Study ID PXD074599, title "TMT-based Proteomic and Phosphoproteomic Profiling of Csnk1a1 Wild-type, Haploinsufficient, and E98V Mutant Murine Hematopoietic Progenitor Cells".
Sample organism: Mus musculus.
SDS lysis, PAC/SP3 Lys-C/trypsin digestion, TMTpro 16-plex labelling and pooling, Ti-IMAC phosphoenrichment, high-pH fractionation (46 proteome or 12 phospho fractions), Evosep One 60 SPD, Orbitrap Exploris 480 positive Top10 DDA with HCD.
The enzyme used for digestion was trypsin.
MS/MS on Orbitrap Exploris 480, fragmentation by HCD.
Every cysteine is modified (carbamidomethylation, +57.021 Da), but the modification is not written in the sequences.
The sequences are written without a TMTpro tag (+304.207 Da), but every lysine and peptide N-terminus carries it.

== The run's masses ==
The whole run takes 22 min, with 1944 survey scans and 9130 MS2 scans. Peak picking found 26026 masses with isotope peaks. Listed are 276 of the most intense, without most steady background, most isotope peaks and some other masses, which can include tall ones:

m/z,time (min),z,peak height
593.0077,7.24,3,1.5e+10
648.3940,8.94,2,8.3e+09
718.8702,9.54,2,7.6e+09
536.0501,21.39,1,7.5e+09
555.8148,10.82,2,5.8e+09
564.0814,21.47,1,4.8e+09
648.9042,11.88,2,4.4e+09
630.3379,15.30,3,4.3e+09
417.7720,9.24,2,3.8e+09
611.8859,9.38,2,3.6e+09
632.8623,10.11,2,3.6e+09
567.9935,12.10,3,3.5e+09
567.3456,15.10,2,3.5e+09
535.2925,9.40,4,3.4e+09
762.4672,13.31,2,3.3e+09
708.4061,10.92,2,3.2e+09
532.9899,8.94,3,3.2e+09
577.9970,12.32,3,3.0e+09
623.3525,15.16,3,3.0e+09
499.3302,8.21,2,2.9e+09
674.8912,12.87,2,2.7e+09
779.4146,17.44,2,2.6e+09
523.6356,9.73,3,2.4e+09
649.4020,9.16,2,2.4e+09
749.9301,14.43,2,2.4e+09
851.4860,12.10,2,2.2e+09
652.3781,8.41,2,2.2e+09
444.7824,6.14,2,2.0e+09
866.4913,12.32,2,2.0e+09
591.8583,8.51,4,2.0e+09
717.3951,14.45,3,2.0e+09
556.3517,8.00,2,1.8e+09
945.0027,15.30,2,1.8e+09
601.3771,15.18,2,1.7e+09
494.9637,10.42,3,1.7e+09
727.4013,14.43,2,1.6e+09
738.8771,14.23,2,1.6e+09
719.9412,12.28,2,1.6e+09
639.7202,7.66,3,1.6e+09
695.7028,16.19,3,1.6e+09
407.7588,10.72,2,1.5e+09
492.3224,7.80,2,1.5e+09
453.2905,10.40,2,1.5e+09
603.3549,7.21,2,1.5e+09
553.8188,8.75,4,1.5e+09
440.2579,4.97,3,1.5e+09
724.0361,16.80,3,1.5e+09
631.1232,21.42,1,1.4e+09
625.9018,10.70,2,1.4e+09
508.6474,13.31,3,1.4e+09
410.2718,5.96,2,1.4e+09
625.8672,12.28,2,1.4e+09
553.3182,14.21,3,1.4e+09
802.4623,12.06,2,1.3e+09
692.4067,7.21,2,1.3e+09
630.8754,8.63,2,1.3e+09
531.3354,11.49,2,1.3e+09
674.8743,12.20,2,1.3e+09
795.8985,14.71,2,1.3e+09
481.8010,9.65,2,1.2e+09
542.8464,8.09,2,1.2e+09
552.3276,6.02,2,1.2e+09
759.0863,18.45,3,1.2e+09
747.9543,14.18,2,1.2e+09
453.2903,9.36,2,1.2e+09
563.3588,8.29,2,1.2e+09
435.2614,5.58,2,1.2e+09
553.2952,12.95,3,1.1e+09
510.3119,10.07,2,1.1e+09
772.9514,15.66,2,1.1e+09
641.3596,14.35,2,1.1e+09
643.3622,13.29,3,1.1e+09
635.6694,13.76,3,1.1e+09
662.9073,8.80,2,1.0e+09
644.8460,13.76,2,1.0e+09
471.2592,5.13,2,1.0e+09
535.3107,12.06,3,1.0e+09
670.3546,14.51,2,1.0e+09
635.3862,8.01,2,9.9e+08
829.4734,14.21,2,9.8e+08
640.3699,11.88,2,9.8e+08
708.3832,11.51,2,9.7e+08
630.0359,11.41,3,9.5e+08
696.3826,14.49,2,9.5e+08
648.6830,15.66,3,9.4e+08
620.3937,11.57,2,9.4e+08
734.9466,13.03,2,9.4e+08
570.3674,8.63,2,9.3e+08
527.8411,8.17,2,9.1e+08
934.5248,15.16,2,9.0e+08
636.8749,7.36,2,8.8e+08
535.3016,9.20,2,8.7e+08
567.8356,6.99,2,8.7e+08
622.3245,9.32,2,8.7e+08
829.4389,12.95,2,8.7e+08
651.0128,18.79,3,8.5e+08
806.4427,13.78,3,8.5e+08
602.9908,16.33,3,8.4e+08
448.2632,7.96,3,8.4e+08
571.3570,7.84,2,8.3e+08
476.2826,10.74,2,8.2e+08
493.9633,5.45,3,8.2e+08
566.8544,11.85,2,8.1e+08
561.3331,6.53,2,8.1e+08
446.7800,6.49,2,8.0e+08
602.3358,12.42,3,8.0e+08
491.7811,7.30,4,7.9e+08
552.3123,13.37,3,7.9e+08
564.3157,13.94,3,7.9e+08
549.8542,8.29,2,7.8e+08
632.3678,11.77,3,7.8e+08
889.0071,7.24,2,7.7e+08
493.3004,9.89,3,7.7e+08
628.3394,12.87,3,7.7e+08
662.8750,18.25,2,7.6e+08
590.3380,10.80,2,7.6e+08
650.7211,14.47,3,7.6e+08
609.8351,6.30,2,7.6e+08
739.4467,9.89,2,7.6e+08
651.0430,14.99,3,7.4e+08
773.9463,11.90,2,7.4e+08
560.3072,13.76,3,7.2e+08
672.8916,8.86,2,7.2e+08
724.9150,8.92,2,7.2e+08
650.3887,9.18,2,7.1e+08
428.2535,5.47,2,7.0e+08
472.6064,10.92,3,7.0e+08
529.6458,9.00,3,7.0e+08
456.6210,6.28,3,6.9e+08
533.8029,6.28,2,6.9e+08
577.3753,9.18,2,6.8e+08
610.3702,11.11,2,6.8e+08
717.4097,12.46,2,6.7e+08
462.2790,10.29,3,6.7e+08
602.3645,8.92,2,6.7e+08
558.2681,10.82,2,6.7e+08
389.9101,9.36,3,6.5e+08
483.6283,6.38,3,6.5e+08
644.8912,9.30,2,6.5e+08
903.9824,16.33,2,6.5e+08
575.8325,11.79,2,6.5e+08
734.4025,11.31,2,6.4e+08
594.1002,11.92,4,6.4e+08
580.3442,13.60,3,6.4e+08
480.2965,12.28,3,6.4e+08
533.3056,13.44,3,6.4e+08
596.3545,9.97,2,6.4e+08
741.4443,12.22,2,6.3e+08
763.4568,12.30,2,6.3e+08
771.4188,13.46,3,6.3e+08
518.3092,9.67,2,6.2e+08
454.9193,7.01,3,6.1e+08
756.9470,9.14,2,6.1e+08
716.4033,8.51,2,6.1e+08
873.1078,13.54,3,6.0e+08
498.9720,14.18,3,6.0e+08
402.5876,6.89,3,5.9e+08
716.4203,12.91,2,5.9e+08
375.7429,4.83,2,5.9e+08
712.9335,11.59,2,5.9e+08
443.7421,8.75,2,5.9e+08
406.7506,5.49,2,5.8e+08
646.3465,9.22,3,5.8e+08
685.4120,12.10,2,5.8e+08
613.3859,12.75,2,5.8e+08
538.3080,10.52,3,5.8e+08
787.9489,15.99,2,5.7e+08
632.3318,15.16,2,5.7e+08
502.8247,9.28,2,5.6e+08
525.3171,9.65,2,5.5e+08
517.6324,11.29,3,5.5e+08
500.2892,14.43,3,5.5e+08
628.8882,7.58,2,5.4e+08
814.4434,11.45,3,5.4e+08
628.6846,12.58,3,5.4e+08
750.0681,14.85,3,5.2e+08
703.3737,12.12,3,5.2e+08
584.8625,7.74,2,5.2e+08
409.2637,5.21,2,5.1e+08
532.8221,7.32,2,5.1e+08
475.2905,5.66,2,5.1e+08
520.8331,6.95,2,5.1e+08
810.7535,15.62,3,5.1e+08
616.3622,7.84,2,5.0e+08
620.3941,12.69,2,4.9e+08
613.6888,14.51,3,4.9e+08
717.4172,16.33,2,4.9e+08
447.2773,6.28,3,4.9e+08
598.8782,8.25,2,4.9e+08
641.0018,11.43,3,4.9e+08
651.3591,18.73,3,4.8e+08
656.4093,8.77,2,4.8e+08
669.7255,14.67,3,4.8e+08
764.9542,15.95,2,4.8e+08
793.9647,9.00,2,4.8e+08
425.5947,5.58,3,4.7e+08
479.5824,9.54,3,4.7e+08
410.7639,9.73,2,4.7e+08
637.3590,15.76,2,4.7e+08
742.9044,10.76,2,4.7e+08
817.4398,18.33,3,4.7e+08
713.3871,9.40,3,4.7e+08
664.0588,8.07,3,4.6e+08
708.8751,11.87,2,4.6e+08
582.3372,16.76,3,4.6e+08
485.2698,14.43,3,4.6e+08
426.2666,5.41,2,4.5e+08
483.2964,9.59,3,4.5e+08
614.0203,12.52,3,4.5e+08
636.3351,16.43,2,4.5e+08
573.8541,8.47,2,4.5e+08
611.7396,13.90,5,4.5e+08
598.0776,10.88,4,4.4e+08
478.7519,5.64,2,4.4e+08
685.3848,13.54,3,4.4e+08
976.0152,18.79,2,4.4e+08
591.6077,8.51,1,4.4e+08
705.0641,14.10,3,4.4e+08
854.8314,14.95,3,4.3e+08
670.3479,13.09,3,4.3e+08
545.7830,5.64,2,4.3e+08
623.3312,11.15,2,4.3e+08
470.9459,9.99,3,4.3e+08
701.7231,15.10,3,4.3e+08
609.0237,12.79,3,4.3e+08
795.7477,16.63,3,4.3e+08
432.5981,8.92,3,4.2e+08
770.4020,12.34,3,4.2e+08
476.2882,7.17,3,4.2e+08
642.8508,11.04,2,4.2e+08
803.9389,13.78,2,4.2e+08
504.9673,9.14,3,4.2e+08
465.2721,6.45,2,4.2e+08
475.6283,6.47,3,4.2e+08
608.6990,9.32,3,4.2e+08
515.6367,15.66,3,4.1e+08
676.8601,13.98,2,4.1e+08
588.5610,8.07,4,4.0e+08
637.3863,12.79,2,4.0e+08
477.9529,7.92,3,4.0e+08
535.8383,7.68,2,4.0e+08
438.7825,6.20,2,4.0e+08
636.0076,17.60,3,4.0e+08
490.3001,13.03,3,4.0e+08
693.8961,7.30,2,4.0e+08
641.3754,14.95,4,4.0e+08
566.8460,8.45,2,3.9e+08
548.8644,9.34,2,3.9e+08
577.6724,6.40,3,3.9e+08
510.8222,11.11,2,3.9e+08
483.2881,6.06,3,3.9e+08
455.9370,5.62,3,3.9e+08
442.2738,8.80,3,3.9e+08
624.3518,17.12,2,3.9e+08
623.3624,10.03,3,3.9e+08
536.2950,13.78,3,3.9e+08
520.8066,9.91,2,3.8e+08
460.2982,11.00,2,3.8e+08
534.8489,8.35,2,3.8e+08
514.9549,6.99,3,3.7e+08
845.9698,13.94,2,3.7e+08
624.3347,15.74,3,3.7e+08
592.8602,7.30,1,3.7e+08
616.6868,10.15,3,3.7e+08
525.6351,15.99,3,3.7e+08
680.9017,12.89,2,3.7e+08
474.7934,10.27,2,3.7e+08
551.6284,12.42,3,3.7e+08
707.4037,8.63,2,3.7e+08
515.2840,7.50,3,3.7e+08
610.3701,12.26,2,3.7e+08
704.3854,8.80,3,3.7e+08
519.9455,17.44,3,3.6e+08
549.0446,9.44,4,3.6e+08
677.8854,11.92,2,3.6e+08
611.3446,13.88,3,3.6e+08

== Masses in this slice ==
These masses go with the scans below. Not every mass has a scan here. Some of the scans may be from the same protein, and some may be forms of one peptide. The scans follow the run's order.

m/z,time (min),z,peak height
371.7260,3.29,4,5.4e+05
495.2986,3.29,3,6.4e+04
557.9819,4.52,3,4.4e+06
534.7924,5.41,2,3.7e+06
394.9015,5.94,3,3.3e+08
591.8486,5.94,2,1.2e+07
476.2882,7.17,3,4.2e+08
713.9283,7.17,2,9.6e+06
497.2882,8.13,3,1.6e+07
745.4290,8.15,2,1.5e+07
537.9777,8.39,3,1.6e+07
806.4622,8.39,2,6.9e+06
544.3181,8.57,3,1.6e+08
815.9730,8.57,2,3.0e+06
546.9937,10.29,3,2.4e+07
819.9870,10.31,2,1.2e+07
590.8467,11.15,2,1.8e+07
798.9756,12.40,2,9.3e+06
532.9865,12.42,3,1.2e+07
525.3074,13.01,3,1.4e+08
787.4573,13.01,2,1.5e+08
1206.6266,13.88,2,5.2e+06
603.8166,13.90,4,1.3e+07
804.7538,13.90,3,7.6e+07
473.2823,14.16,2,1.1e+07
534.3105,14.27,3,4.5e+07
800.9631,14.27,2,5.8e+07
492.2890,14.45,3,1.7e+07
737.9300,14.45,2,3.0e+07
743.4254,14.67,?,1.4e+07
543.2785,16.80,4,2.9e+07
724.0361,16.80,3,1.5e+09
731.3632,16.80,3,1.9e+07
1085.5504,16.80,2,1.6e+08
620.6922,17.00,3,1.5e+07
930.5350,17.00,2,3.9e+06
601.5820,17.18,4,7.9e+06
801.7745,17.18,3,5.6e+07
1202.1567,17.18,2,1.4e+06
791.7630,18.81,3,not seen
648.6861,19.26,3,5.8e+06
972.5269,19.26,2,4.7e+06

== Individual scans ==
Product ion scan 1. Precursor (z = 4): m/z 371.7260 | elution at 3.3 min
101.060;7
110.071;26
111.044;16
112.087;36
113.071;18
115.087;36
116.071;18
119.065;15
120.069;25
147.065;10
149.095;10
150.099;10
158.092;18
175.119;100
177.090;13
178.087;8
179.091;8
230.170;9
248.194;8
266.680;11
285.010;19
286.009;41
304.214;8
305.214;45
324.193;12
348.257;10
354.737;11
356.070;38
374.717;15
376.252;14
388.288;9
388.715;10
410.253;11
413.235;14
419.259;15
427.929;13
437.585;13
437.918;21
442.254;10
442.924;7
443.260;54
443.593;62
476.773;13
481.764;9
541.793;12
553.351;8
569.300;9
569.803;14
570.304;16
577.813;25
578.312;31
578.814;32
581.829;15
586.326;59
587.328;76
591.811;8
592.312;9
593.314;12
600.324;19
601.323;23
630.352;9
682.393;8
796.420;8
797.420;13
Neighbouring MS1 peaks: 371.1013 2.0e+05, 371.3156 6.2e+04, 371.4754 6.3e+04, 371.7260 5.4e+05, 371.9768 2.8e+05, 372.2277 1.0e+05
Best hit: ARDETKR (99%)
Fragment assignments:
mz,ion
175.12,y1
305.21,intact tag
112.09,R-NH3 immonium
158.09,y1-NH3
419.26,y4 2+
376.25,b1
476.77,y5 2+
324.19,b3 2+
266.68,b2 2+
410.25,y4-H2O 2+
354.74,y3 2+
388.72,b4 2+
348.26,a1
630.35,b3-NH3
304.21,y2 2+

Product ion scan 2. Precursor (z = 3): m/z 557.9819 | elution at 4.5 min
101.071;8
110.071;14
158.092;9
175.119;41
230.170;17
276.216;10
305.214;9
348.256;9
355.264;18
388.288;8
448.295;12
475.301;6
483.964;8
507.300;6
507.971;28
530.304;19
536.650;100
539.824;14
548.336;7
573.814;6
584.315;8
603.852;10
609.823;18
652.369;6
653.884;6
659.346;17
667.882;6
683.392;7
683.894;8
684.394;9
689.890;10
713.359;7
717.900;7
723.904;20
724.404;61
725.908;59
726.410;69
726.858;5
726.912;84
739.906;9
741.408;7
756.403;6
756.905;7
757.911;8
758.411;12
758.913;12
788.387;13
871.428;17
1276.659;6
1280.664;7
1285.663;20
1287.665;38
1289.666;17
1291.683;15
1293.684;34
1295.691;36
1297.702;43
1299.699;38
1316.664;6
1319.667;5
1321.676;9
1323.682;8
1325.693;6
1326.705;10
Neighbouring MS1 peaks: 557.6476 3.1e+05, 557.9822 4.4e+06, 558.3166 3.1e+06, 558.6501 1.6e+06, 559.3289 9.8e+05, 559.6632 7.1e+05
Best hit: KM[Oxidation]EEQQVR (90%)
Fragment assignments:
mz,ion
536.65,p-CH4SO 3+
175.12,y1
530.30,y4
659.35,y5
871.43,y7-CH4SO
788.39,y6
158.09,y1-NH3
305.21,intact tag
101.07,Q immonium
507.30,b3 2+

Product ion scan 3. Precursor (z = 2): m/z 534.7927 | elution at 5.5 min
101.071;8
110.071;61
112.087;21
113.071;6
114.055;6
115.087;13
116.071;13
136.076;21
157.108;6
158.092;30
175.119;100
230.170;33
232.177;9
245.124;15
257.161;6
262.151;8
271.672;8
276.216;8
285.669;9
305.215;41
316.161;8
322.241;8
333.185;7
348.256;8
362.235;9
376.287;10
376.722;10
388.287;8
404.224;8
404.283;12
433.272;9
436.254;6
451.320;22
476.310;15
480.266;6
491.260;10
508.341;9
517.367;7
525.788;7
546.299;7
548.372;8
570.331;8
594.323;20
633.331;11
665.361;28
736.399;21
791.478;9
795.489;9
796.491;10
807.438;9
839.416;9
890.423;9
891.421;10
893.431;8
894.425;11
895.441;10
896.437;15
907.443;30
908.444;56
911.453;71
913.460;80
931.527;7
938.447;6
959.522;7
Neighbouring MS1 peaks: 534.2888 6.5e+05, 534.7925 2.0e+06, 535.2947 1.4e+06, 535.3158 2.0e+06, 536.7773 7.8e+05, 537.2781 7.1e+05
Best hit: M[Oxidation]AAAAASR (90%)
Fragment assignments:
mz,ion
175.12,y1
305.22,intact tag
158.09,y1-NH3
665.36,b4
112.09,R-NH3 immonium
736.40,b5
594.32,b3
245.12,y2-NH3
807.44,b6
404.22,y4
316.16,y3-NH3
262.15,y2
546.30,y6
333.19,y3
525.79,p-H2O 2+
157.11,y1-H2O

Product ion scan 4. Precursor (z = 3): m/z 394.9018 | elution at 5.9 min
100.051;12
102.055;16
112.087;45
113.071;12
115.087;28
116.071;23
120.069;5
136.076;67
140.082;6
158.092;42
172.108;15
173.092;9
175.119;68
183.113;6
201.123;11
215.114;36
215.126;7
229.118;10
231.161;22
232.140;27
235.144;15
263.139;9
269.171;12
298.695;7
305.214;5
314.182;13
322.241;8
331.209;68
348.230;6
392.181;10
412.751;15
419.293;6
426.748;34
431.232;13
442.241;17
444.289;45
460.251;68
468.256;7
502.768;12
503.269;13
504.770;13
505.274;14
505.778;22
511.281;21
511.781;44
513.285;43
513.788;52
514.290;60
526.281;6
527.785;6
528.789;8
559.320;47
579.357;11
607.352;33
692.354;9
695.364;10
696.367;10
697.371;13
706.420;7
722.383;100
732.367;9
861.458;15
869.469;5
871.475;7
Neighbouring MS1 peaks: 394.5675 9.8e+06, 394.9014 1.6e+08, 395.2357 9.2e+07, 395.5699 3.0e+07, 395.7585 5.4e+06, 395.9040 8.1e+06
Best hit: RYVEVGR (99%)
Fragment assignments:
mz,ion
722.38,y6
331.21,y3
175.12,y1
460.25,y4
136.08,Y immonium
559.32,y5
112.09,R-NH3 immonium
158.09,y1-NH3
215.11,y2-NH3
426.75,b4 2+
607.35,b2-NH3
232.14,y2
231.16,b1 2+
442.24,y4-H2O
102.06,E immonium
235.14,internal YV-CO
314.18,y3-NH3
201.12,internal VE-CO
392.18,internal YVE
229.12,internal VE
263.14,internal YV
706.42,b3-NH3
305.21,intact tag

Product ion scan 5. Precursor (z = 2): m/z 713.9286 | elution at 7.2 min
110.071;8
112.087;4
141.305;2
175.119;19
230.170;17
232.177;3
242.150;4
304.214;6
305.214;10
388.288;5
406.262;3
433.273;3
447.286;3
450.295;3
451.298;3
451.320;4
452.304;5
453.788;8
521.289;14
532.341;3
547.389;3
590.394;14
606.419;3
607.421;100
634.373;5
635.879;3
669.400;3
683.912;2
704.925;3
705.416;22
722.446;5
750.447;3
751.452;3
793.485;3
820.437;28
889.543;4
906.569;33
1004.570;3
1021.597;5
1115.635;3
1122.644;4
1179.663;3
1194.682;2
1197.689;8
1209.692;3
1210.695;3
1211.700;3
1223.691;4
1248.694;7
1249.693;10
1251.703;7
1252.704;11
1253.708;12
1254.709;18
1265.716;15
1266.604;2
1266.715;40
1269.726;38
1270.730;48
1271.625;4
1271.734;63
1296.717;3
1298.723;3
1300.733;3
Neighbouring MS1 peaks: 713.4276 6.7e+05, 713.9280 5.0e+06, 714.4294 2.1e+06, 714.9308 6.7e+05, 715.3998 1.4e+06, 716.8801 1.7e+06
Best hit: TDLADKR (99%)
Fragment assignments:
mz,ion
607.42,y2
906.57,y5
820.44,b5
705.42,b4
175.12,y1
521.29,b2
590.39,y2-NH3
305.21,intact tag
453.79,y5 2+
1021.60,y6
634.37,b3
722.45,y3
112.09,R-NH3 immonium
889.54,y5-NH3
406.26,b1
704.93,p-H2O 2+
793.49,y4
1004.57,y6-NH3

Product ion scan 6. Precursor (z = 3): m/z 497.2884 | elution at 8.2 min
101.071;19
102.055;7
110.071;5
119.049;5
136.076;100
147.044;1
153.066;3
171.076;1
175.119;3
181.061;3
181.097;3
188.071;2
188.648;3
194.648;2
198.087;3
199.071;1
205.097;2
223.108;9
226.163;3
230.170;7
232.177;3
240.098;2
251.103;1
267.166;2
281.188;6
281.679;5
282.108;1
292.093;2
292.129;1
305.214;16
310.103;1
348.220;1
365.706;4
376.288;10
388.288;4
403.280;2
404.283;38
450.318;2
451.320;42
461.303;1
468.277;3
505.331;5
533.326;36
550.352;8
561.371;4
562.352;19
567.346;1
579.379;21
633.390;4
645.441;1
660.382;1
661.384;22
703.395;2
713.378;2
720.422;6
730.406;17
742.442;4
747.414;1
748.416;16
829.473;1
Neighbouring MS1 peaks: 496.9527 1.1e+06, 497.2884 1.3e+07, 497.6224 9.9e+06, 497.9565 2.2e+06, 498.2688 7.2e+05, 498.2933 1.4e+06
Best hit: VEQSYQK (99%)
Fragment assignments:
mz,ion
136.08,Y immonium
451.32,y1
404.28,b1
533.33,b2
661.38,b3
579.38,y2
562.35,y2-NH3
101.07,Q immonium
730.41,b4-H2O
748.42,b4
305.21,intact tag
376.29,a1
223.11,internal SY-CO
102.06,E immonium
720.42,a4
281.68,y2-NH3 2+
505.33,a2
633.39,a3
742.44,y3
561.37,y2-H2O
226.16,y1 2+
292.13,internal YQ
829.47,y4
251.10,internal SY

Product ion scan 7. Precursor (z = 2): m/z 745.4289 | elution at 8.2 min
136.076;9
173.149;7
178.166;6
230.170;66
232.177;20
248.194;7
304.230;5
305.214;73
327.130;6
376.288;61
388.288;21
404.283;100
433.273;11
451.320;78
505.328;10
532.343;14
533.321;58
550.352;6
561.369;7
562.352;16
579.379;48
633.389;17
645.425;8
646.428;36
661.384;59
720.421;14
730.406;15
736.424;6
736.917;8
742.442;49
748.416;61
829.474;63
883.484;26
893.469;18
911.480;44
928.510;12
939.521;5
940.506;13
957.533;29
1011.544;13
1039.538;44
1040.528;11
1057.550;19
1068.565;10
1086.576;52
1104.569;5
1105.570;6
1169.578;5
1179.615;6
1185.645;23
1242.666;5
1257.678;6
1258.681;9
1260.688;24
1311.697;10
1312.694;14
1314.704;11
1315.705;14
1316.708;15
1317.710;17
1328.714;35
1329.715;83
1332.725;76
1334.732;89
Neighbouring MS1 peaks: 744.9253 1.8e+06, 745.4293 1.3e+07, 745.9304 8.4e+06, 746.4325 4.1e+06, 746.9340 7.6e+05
The same neutral mass as scan 6, in a different charge state and at about the same time. Shared peaks include scan 6's b1, b2, b3, b4, y1, y2, y3 and y4.
Best hit: VEQSYQK (99%)
Fragment assignments:
mz,ion
404.28,b1
451.32,y1
305.21,intact tag
829.47,y4
376.29,a1
748.42,b4
661.38,b3
533.32,b2
1086.58,y6
742.44,y3
579.38,y2
1039.54,b6
911.48,b5
957.53,y5
883.48,a5
893.47,b5-H2O
633.39,a3
562.35,y2-NH3
730.41,b4-H2O
720.42,a4
1011.54,a6
940.51,y5-NH3
1068.57,y6-H2O
505.33,a2
136.08,Y immonium
736.92,p-NH3 2+
561.37,y2-H2O
736.42,p-H2O 2+
939.52,y5-H2O

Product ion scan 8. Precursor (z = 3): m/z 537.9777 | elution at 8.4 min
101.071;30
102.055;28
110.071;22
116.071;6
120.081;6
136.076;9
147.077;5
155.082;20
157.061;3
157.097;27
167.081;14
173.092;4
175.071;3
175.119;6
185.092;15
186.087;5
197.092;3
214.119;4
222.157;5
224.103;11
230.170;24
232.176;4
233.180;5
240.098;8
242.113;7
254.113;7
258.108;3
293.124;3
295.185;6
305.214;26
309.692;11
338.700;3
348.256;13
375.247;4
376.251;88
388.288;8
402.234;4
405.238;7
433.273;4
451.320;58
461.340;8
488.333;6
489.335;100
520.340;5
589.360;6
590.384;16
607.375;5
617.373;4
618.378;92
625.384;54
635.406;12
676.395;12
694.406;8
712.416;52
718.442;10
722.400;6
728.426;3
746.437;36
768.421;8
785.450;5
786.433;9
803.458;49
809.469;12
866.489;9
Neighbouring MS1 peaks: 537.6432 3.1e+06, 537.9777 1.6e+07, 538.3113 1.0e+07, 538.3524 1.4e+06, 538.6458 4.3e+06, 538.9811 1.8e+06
Best hit: ALEQGPSSSK (99%)
Fragment assignments:
mz,ion
489.34,b2
618.38,b3
376.25,b1
451.32,y1
625.38,y3
712.42,y4
803.46,b5
746.44,b4
101.07,Q immonium
102.06,E immonium
157.10,internal PS-CO
305.21,intact tag
155.08,internal GP
590.38,a3
185.09,internal PS
167.08,internal PS-H2O
348.26,a1
809.47,y5
224.10,internal GPS-H2O
718.44,a4
866.49,y6
786.43,b5-NH3
461.34,a2
240.10,internal EQ-H2O
694.41,y4-H2O
405.24,y5 2+
242.11,internal GPS
147.08,internal SS-CO
607.38,y3-H2O
186.09,internal QG
785.45,b5-H2O
520.34,y2-H2O
258.11,internal EQ
175.07,internal SS
728.43,b4-H2O
157.06,internal SS-H2O

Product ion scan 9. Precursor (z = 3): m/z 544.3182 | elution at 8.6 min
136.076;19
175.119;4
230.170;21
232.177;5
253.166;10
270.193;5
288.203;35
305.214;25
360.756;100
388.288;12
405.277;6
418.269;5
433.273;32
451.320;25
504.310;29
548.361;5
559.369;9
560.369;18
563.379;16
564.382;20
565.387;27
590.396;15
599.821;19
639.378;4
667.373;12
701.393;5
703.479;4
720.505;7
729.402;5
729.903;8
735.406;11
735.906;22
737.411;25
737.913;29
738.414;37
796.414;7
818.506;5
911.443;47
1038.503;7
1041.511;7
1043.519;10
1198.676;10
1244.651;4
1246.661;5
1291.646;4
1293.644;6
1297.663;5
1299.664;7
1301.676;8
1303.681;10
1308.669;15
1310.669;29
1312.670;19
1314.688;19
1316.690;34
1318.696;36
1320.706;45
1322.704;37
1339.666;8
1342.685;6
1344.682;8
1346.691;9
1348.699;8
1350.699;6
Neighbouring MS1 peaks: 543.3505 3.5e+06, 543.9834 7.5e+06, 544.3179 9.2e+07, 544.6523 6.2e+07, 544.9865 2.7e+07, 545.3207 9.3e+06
Best hit: QAYEDLRK (99%)
Fragment assignments:
mz,ion
360.76,y3 2+
911.44,b5
433.27,b1
504.31,b2
305.21,intact tag
451.32,y1
136.08,Y immonium
590.40,y2-NH3
667.37,b3
1198.68,y7
720.51,y3
796.41,b4
405.28,a1
418.27,y4 2+
818.51,y4-NH3
639.38,a3
703.48,y3-NH3

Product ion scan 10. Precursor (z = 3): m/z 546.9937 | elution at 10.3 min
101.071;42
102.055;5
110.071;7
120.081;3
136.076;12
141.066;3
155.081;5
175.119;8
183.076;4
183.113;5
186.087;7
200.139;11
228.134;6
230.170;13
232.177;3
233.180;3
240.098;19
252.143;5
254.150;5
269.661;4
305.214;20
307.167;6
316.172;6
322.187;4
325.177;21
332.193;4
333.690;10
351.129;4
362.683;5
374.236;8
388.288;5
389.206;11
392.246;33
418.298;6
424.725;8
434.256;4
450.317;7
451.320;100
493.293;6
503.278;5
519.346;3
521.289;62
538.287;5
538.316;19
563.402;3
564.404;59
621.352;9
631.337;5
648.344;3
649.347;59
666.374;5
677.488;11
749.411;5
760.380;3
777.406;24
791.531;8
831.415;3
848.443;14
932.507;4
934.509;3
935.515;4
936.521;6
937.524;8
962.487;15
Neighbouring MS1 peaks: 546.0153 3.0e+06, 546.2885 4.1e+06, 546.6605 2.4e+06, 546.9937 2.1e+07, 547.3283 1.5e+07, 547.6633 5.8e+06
Best hit: SEQQANLIK (99%)
Fragment assignments:
mz,ion
451.32,y1
521.29,b2
649.35,b3
564.40,y2
101.07,Q immonium
392.25,b1
777.41,b4
305.21,intact tag
962.49,b6
848.44,b5
677.49,y3
200.14,internal NL-CO
621.35,a3
791.53,y4
186.09,internal AN
493.29,a2
228.13,internal NL
102.06,E immonium
503.28,b2-H2O
749.41,a4
631.34,b3-H2O
831.42,b5-NH3
760.38,b4-NH3

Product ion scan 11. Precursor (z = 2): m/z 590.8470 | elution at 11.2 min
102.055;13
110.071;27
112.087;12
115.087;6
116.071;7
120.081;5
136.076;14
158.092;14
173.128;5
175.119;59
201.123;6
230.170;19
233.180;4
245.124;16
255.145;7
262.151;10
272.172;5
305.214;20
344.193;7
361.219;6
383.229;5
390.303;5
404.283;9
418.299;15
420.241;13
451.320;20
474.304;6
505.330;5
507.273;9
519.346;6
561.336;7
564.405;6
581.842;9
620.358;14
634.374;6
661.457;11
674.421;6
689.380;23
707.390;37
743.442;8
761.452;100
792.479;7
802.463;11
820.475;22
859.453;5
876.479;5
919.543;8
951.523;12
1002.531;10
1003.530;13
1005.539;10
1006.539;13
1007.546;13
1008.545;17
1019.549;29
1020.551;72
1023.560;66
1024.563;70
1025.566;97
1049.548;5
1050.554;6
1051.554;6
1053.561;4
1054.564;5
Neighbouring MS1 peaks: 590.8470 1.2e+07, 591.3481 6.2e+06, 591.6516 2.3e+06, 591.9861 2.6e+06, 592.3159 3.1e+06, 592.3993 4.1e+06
Best hit: DSLSLVSR (99%)
Fragment assignments:
mz,ion
761.45,y7
175.12,y1
707.39,b4
689.38,b4-H2O
820.48,b5
305.21,intact tag
245.12,y2-NH3
158.09,y1-NH3
620.36,b3
420.24,b1
112.09,R-NH3 immonium
802.46,b5-H2O
262.15,y2
507.27,b2
581.84,p-H2O 2+
743.44,y7-H2O
919.54,b6
561.34,y5
344.19,y3-NH3
792.48,a5
474.30,y4
361.22,y3
674.42,y6

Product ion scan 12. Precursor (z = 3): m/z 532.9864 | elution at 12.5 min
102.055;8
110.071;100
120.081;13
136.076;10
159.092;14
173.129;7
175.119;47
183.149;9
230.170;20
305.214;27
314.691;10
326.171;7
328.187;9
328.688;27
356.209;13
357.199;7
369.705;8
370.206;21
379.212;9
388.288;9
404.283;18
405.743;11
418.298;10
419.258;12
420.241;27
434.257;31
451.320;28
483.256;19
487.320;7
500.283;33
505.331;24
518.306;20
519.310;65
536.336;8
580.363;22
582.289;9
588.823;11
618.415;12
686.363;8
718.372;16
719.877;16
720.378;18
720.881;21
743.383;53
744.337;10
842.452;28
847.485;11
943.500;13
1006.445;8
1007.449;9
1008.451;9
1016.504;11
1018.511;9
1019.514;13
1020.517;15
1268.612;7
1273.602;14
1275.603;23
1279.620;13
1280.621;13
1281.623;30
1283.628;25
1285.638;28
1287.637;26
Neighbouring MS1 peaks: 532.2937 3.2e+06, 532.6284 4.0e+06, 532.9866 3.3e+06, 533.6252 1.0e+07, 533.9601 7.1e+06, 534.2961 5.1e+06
Best hit: VTLNDAVEK (90%)
Fragment assignments:
mz,ion
451.32,y1
305.21,intact tag
505.33,b2
580.36,y2
404.28,b1
618.42,b3
847.49,b5
588.82,y8-NH3 2+
102.06,E immonium
487.32,b2-H2O

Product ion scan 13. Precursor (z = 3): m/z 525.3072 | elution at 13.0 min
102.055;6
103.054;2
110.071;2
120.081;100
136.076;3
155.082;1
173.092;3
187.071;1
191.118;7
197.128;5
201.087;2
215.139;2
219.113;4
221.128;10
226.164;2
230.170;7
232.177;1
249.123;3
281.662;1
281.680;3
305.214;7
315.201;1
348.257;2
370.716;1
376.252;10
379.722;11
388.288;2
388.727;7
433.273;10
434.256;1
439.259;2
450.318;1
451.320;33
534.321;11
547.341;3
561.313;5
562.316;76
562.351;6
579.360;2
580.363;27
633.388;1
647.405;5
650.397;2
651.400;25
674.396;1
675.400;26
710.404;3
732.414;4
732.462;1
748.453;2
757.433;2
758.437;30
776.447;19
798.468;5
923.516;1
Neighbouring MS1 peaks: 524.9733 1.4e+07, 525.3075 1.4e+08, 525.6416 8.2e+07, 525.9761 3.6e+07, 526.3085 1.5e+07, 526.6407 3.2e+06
Best hit: AGEITFAEK (99%)
Fragment assignments:
mz,ion
120.08,F immonium
562.32,b3
451.32,y1
758.44,b5-H2O
580.36,y2
675.40,b4
651.40,y3
776.45,b5
534.32,a3
221.13,internal TF-CO
433.27,b2
376.25,b1
305.21,intact tag
191.12,internal FA-CO
102.06,E immonium
562.35,y2-H2O
798.47,y4
647.41,a4
197.13,internal IT-H2O
219.11,internal FA
173.09,internal AE-CO
249.12,internal TF
281.68,y2-H2O 2+
748.45,a5
201.09,internal AE
348.26,a1
215.14,internal IT
226.16,y1 2+
633.39,y3-H2O
187.07,internal GE
923.52,b6

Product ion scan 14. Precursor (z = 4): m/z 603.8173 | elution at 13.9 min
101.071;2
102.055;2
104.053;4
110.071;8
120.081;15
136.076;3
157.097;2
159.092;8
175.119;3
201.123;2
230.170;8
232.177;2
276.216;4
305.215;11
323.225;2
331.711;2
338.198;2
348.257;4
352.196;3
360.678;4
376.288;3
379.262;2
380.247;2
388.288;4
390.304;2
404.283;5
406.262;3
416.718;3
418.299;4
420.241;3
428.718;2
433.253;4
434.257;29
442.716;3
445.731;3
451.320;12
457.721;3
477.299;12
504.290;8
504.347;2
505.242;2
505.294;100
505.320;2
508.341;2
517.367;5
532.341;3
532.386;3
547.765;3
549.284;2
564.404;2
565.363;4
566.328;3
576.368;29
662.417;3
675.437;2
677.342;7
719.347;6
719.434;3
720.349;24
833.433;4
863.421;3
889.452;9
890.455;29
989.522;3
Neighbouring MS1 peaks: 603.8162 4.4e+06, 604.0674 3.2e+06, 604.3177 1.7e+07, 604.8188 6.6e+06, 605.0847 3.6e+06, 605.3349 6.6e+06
Best hit: EDQWMGVTVQSQGPGGK (99%)
Fragment assignments:
mz,ion
434.26,b1
451.32,y1
305.22,intact tag
159.09,W immonium
677.34,b3
565.36,y3
104.05,M immonium
719.43,y5
863.42,b4
662.42,y4
406.26,a1
549.28,b2
102.06,E immonium
101.07,Q immonium
508.34,y2
331.71,y4 2+

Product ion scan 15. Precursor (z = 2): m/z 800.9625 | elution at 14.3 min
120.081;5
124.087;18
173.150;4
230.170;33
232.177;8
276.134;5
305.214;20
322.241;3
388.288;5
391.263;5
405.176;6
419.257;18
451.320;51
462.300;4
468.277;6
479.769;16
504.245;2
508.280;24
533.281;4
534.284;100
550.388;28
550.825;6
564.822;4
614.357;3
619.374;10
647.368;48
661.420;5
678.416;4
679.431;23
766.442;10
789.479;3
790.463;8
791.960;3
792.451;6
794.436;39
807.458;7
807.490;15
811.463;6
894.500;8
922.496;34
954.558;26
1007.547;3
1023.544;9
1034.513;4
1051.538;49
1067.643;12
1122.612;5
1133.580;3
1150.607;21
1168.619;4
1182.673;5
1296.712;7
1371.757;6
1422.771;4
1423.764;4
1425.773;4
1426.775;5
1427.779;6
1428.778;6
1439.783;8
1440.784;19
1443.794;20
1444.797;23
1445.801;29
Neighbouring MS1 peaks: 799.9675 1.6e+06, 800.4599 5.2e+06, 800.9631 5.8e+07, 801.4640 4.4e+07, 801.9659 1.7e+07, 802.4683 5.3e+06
Best hit: NDIFQEVK (99%)
Fragment assignments:
mz,ion
534.28,b2
451.32,y1
1051.54,b6
647.37,b3
794.44,b4
922.50,b5
550.39,y2
954.56,y5
679.43,y3
1150.61,b7
305.21,intact tag
419.26,b1
807.49,y4
1067.64,y6
766.44,a4
619.37,a3
1023.54,a6
894.50,a5
790.46,y4-NH3
405.18,internal FQE
792.45,p-NH3 2+
1182.67,y7
120.08,F immonium
661.42,y3-H2O
391.26,a1
1122.61,a7
276.13,internal FQ
1034.51,b6-NH3
789.48,y4-H2O
1133.58,b7-NH3
791.96,p-H2O 2+
504.25,internal DIFQ

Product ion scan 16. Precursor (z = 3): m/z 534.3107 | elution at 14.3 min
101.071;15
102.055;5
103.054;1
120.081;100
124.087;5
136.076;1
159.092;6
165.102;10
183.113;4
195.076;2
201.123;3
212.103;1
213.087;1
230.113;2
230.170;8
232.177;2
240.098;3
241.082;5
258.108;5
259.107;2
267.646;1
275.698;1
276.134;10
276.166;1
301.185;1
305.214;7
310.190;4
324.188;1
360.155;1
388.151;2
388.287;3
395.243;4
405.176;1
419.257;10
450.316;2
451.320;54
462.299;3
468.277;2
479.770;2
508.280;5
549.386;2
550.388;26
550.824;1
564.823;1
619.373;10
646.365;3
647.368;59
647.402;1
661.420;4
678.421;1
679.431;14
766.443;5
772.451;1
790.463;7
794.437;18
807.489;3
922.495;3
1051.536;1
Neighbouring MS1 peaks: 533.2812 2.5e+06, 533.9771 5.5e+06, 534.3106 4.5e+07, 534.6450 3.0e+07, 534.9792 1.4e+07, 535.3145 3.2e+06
Same neutral mass as scan 15, in a different charge state and at about the same time. Recurring here: that scan's b3, b4, b5, b6, y1, y2, y3 and y4.
Best hit: NDIFQEVK (99%)
Fragment assignments:
mz,ion
120.08,F immonium
647.37,b3
451.32,y1
550.39,y2
794.44,b4
101.07,Q immonium
679.43,y3
276.13,internal FQ
419.26,b1
619.37,a3
790.46,y4-NH3
305.21,intact tag
258.11,internal QE
102.06,E immonium
766.44,a4
395.24,y4-H2O 2+
661.42,y3-H2O
240.10,internal QE-H2O
922.50,b5
807.49,y4
230.11,internal QE-CO
275.70,y2 2+
405.18,internal FQE
1051.54,b6

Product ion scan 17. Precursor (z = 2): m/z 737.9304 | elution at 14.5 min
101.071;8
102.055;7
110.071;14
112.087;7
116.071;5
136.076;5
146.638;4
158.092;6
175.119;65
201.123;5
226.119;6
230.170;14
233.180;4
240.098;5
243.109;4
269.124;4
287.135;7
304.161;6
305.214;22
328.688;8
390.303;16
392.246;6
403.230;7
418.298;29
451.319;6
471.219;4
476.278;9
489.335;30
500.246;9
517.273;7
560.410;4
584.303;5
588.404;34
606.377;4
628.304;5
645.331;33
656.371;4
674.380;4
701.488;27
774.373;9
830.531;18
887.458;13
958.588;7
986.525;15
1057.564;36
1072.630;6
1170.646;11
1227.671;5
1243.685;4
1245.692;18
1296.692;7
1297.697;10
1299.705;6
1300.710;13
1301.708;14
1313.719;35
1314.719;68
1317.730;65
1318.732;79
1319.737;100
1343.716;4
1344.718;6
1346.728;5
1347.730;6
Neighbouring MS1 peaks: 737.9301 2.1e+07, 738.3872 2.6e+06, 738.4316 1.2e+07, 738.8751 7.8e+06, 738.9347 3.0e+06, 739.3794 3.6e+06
Best hit: LAVLEQNVER (99%)
Fragment assignments:
mz,ion
175.12,y1
1057.56,y9
588.40,b3
645.33,y5
489.34,b2
418.30,b1
701.49,b4
305.21,intact tag
830.53,b5
390.30,a1
986.53,y8
887.46,y7
774.37,y6
500.25,y4-NH3
101.07,Q immonium
102.06,E immonium
403.23,y3
112.09,R-NH3 immonium
517.27,y4
958.59,b6
287.14,y2-NH3
304.16,y2
158.09,y1-NH3
1072.63,b7
628.30,y5-NH3
560.41,a3
471.22,internal EQNV

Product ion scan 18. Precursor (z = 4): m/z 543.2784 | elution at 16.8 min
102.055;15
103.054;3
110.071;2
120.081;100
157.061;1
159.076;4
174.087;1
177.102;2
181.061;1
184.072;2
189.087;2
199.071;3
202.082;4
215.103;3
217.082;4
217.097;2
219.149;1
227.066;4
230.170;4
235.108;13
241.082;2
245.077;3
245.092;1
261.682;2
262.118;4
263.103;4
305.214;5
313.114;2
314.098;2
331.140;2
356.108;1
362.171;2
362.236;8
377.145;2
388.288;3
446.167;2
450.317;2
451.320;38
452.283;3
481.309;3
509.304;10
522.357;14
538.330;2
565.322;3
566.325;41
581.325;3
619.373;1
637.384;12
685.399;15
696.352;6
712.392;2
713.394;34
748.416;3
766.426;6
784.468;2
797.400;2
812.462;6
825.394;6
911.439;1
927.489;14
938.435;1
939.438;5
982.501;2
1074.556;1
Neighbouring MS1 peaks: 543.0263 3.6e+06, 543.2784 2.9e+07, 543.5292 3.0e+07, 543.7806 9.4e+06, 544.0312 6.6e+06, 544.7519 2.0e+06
Best hit: GFGFVDFNSEEDAK (99%)
Fragment assignments:
mz,ion
120.08,F immonium
566.33,b3
451.32,y1
713.39,b4
685.40,a4
102.06,E immonium
927.49,b6
522.36,y2
235.11,internal DF-CO
637.38,y3
509.30,b2
362.24,b1
766.43,y4
812.46,b5
305.21,intact tag
262.12,internal FN
263.10,internal DF
217.08,internal SE
202.08,internal NS
227.07,internal ED-H2O
481.31,a2
215.10,internal VD
199.07,internal SE-H2O
748.42,y4-H2O
245.08,internal ED
377.15,internal DFN
184.07,internal NS-H2O
261.68,y2 2+
189.09,internal SE-CO
362.17,internal FVD
982.50,y6
538.33,a3
784.47,a5
1074.56,b7
619.37,y3-H2O
174.09,internal NS-CO

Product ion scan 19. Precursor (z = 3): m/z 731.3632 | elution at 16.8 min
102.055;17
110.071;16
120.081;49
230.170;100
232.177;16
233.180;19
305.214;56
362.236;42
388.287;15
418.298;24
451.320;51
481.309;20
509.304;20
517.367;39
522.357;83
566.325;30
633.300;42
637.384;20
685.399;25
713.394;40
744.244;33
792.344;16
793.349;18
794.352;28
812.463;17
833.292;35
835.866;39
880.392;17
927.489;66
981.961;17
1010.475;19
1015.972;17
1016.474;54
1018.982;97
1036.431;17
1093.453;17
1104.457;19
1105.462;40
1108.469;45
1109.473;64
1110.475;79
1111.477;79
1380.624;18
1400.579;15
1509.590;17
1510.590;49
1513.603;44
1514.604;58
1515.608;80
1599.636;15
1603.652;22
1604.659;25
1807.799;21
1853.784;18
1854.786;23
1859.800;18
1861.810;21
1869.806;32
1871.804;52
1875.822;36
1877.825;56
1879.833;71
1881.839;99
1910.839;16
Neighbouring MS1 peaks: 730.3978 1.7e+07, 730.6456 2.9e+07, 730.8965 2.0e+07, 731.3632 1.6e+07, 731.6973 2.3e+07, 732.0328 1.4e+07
Compared with scan 18, this peptide measures about 21.98 Da heavier. Shared peaks include scan 18's b2, b3, b4, b5, b6, y1, y2 and y3.
Best hit: GFGFVDFNSEEDAK with a sodium ion in place of a proton (+21.982 Da) (unlocalised) (90%)
Fragment assignments:
mz,ion
522.36,y2
927.49,b6
305.21,intact tag
451.32,y1
120.08,F immonium
633.30,y8 2+
362.24,b1
713.39,b4
566.33,b3
685.40,a4
481.31,a2
637.38,y3
509.30,b2
1380.62,y9
812.46,b5
102.06,E immonium

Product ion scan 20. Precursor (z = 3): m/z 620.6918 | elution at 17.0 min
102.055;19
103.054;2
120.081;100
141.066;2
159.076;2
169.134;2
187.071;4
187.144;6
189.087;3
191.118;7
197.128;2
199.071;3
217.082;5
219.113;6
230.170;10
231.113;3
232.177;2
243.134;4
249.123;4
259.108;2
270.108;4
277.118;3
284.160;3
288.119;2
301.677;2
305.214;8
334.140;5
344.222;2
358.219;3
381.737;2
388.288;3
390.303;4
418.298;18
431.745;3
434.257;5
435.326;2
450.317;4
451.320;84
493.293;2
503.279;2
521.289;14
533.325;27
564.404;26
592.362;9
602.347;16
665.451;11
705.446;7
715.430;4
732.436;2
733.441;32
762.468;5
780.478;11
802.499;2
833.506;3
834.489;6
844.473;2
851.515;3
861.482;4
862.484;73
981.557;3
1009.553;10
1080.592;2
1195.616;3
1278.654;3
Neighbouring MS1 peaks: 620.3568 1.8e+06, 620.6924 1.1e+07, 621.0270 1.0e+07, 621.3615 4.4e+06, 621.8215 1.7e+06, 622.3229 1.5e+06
Best hit: LN[Deamidated]SIEFADTIK (99%)
Fragment assignments:
mz,ion
120.08,F immonium
451.32,y1
862.48,b5
733.44,b4
533.33,b2
564.40,y2
102.06,E immonium
418.30,b1
602.35,b3-H2O
780.48,y4
665.45,y3
1009.55,b6
592.36,a3
305.21,intact tag
705.45,a4
191.12,internal FA-CO
834.49,y5-NH3
219.11,internal FA
762.47,y4-H2O
217.08,internal DT
334.14,internal FAD
249.12,internal EF-CO
243.13,internal IE
715.43,b4-H2O
390.30,a1
270.11,internal ADT-H2O
187.07,internal AD
1195.62,b8
851.52,y5
277.12,internal EF
981.56,y6-NH3
1278.65,b9-H2O
199.07,internal DT-H2O
189.09,internal DT-CO
833.51,y5-H2O
288.12,internal ADT
159.08,internal AD-CO
844.47,b5-H2O
1080.59,b7
381.74,y4-H2O 2+
259.11,internal EF-H2O

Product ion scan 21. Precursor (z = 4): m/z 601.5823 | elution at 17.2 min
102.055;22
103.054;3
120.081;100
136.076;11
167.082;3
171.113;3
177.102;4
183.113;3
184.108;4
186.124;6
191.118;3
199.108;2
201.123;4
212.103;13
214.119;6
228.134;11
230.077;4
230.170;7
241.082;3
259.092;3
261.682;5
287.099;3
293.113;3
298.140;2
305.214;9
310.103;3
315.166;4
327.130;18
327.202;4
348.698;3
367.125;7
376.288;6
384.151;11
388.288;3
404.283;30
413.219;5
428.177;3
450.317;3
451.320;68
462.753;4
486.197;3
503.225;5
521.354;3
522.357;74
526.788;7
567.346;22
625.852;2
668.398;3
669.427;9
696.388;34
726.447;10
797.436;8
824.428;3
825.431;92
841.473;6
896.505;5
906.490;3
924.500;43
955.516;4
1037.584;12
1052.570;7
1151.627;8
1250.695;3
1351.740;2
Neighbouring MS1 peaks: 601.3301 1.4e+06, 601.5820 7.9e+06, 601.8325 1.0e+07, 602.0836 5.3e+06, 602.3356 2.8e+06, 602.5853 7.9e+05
Best hit: VYEEVLNVTPNDGFAK (99%)
Fragment assignments:
mz,ion
120.08,F immonium
825.43,b4
522.36,y2
451.32,y1
924.50,b5
696.39,b3
404.28,b1
567.35,b2
102.06,E immonium
327.13,internal PND
212.10,internal PN
1037.58,b6
228.13,internal LN
136.08,Y immonium
384.15,internal PNDG
726.45,y4
305.21,intact tag
669.43,y3
797.44,a4
1151.63,b7
1052.57,y7
526.79,y7 2+
186.12,internal NV-CO
841.47,y5
214.12,internal NV
376.29,a1
896.51,a5
261.68,y2 2+
955.52,y6
230.08,internal ND
315.17,internal NVT
327.20,internal VLN
201.12,internal VT
184.11,internal PN-CO
428.18,internal TPND
1250.70,b8
259.09,internal EE
668.40,a3
287.10,internal NDG
906.49,b5-H2O
183.11,internal VT-H2O
293.11,internal YE
241.08,internal EE-H2O
171.11,internal TP-CO
199.11,internal TP
1351.74,b9

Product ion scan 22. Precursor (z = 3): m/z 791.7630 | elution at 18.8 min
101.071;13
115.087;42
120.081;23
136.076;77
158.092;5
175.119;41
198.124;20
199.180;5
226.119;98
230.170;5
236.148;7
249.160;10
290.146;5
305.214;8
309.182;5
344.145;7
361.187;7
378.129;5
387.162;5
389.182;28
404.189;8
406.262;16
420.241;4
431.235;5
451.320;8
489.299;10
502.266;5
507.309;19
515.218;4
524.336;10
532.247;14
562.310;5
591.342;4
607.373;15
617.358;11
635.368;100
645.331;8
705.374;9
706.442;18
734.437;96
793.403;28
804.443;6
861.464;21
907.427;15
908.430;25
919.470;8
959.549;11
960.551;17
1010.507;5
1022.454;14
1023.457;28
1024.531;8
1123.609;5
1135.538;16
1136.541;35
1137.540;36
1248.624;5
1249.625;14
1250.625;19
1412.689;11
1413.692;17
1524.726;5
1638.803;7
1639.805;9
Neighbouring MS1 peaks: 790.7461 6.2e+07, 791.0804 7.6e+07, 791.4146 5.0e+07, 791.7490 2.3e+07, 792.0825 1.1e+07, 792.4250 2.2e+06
Best hit: N[Deamidated]DLGVGYLLLGDNDSAK (75%)
Fragment assignments:
mz,ion
136.08,Y immonium
861.46,b6
705.37,b4
1024.53,b7
305.21,intact tag
451.32,y1
804.44,b5
1010.51,y7
420.24,b1

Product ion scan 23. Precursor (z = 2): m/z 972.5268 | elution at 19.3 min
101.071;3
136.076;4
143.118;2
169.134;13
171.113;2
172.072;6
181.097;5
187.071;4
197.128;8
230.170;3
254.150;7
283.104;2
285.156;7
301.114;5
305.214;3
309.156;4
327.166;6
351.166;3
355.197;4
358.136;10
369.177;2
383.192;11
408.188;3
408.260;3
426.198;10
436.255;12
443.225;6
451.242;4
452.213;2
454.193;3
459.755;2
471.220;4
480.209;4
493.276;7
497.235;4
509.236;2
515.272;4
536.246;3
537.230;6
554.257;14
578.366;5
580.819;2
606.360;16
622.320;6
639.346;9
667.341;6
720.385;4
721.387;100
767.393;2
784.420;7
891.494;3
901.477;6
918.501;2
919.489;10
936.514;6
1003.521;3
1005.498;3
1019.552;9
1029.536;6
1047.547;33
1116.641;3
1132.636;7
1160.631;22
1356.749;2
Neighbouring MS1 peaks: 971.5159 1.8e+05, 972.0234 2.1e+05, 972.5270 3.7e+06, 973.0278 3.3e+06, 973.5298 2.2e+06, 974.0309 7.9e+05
Best hit: MGLDPTQLPVGENGIV (99%)
Fragment assignments:
mz,ion
721.39,b4
1047.55,b7
1160.63,b8
606.36,b3
554.26,internal PVGENG
169.13,internal PV-CO
436.26,b1
383.19,internal GLDP
919.49,b6
358.14,internal GENG
1019.55,a7
197.13,internal PV
784.42,y8
493.28,b2
285.16,internal NGI
254.15,internal PVG
1132.64,a8
1029.54,b7-H2O
901.48,b6-H2O
327.17,internal PTQ
172.07,internal NG
578.37,a3
301.11,internal GEN
309.16,internal PTQ-H2O
497.24,internal PVGEN
187.07,internal GE
101.07,Q immonium
408.26,a1
305.21,intact tag
891.49,a6
767.39,y8-NH3
143.12,internal GL-CO
171.11,internal GL
283.10,internal GEN-H2O
1356.75,b10

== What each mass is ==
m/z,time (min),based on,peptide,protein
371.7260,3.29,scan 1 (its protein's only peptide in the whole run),ARDETKR,Stx3 (rests on one peptide)
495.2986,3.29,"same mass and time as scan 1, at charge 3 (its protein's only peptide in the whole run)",ARDETKR,Stx3 (rests on one peptide)
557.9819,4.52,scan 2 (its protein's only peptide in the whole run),KM[Oxidation]EEQQVR,Smc6 (rests on one peptide)
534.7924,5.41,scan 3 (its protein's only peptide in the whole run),M[Oxidation]AAAAASR,Ndufa2 (rests on one peptide)
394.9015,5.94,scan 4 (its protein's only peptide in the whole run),RYVEVGR,Rpl14 (rests on one peptide)
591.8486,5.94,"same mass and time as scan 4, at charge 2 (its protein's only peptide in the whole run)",RYVEVGR,Rpl14 (rests on one peptide)
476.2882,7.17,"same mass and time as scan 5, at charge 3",TDLADKR,Rab6a (or a close relative)
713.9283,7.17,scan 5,TDLADKR,Rab6a (or a close relative)
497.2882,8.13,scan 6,VEQSYQK,Macf1
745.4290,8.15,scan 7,VEQSYQK,Macf1
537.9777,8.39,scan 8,ALEQGPSSSK,Uhrf1
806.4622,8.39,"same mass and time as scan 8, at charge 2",ALEQGPSSSK,Uhrf1
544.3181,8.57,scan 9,QAYEDLRK,Smc4
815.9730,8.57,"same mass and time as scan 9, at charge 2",QAYEDLRK,Smc4
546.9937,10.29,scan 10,SEQQANLIK,Uhrf1
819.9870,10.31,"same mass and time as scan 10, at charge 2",SEQQANLIK,Uhrf1
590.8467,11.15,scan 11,DSLSLVSR,Macf1
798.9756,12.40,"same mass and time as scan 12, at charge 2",VTLNDAVEK,Macf1
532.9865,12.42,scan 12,VTLNDAVEK,Macf1
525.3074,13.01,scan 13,AGEITFAEK,Tfrc
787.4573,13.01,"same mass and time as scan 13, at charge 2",AGEITFAEK,Tfrc
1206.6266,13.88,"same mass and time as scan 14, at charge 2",EDQWMGVTVQSQGPGGK,Itga6
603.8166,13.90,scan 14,EDQWMGVTVQSQGPGGK,Itga6
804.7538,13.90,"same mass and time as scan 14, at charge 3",EDQWMGVTVQSQGPGGK,Itga6
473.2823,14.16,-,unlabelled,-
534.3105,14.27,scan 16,NDIFQEVK,Ssrp1
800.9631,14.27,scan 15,NDIFQEVK,Ssrp1
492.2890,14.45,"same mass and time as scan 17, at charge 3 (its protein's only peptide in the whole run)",LAVLEQNVER,Baz2a (rests on one peptide)
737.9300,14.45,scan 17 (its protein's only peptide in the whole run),LAVLEQNVER,Baz2a (rests on one peptide)
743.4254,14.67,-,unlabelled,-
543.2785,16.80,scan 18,GFGFVDFNSEEDAK,Ncl
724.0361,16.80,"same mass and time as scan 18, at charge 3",GFGFVDFNSEEDAK,Ncl
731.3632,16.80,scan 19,GFGFVDFNSEEDAK with a sodium ion in place of a proton (+21.982 Da); the site is not settled,Ncl
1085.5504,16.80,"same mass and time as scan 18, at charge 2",GFGFVDFNSEEDAK,Ncl
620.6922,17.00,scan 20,LN[Deamidated]SIEFADTIK,Tfrc
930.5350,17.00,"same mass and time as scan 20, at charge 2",LN[Deamidated]SIEFADTIK,Tfrc
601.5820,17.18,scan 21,VYEEVLNVTPNDGFAK,Asph
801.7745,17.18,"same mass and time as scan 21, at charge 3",VYEEVLNVTPNDGFAK,Asph
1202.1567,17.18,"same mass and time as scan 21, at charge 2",VYEEVLNVTPNDGFAK,Asph
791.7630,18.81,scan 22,N[Deamidated]DLGVGYLLLGDNDSAK (uncertain),"Asph, if the peptide is right"
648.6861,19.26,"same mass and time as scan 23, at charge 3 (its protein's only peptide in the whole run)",MGLDPTQLPVGENGIV,Apip (rests on one peptide)
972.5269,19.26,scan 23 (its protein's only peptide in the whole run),MGLDPTQLPVGENGIV,Apip (rests on one peptide)

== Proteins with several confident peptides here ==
- Scans 6, 7, 11 and 12: 3 peptides of Microtubule-actin cross-linking factor 1, isoforms 1/2/3/4 (Macf1, Q9QXZ0). These scans cover residues 936-942, 1622-1629 and 2730-2738 of its 7354 residues.
- Scans 8 and 10: 2 peptides of E3 ubiquitin-protein ligase UHRF1 (Uhrf1, Q8VDF2). These scans cover residues 632-641 and 671-679 of its 782 residues.
- Scans 13 and 20: 2 peptides of Transferrin receptor protein 1 (Tfrc, Q62351). These scans cover residues 137-147 and 261-269 of its 763 residues.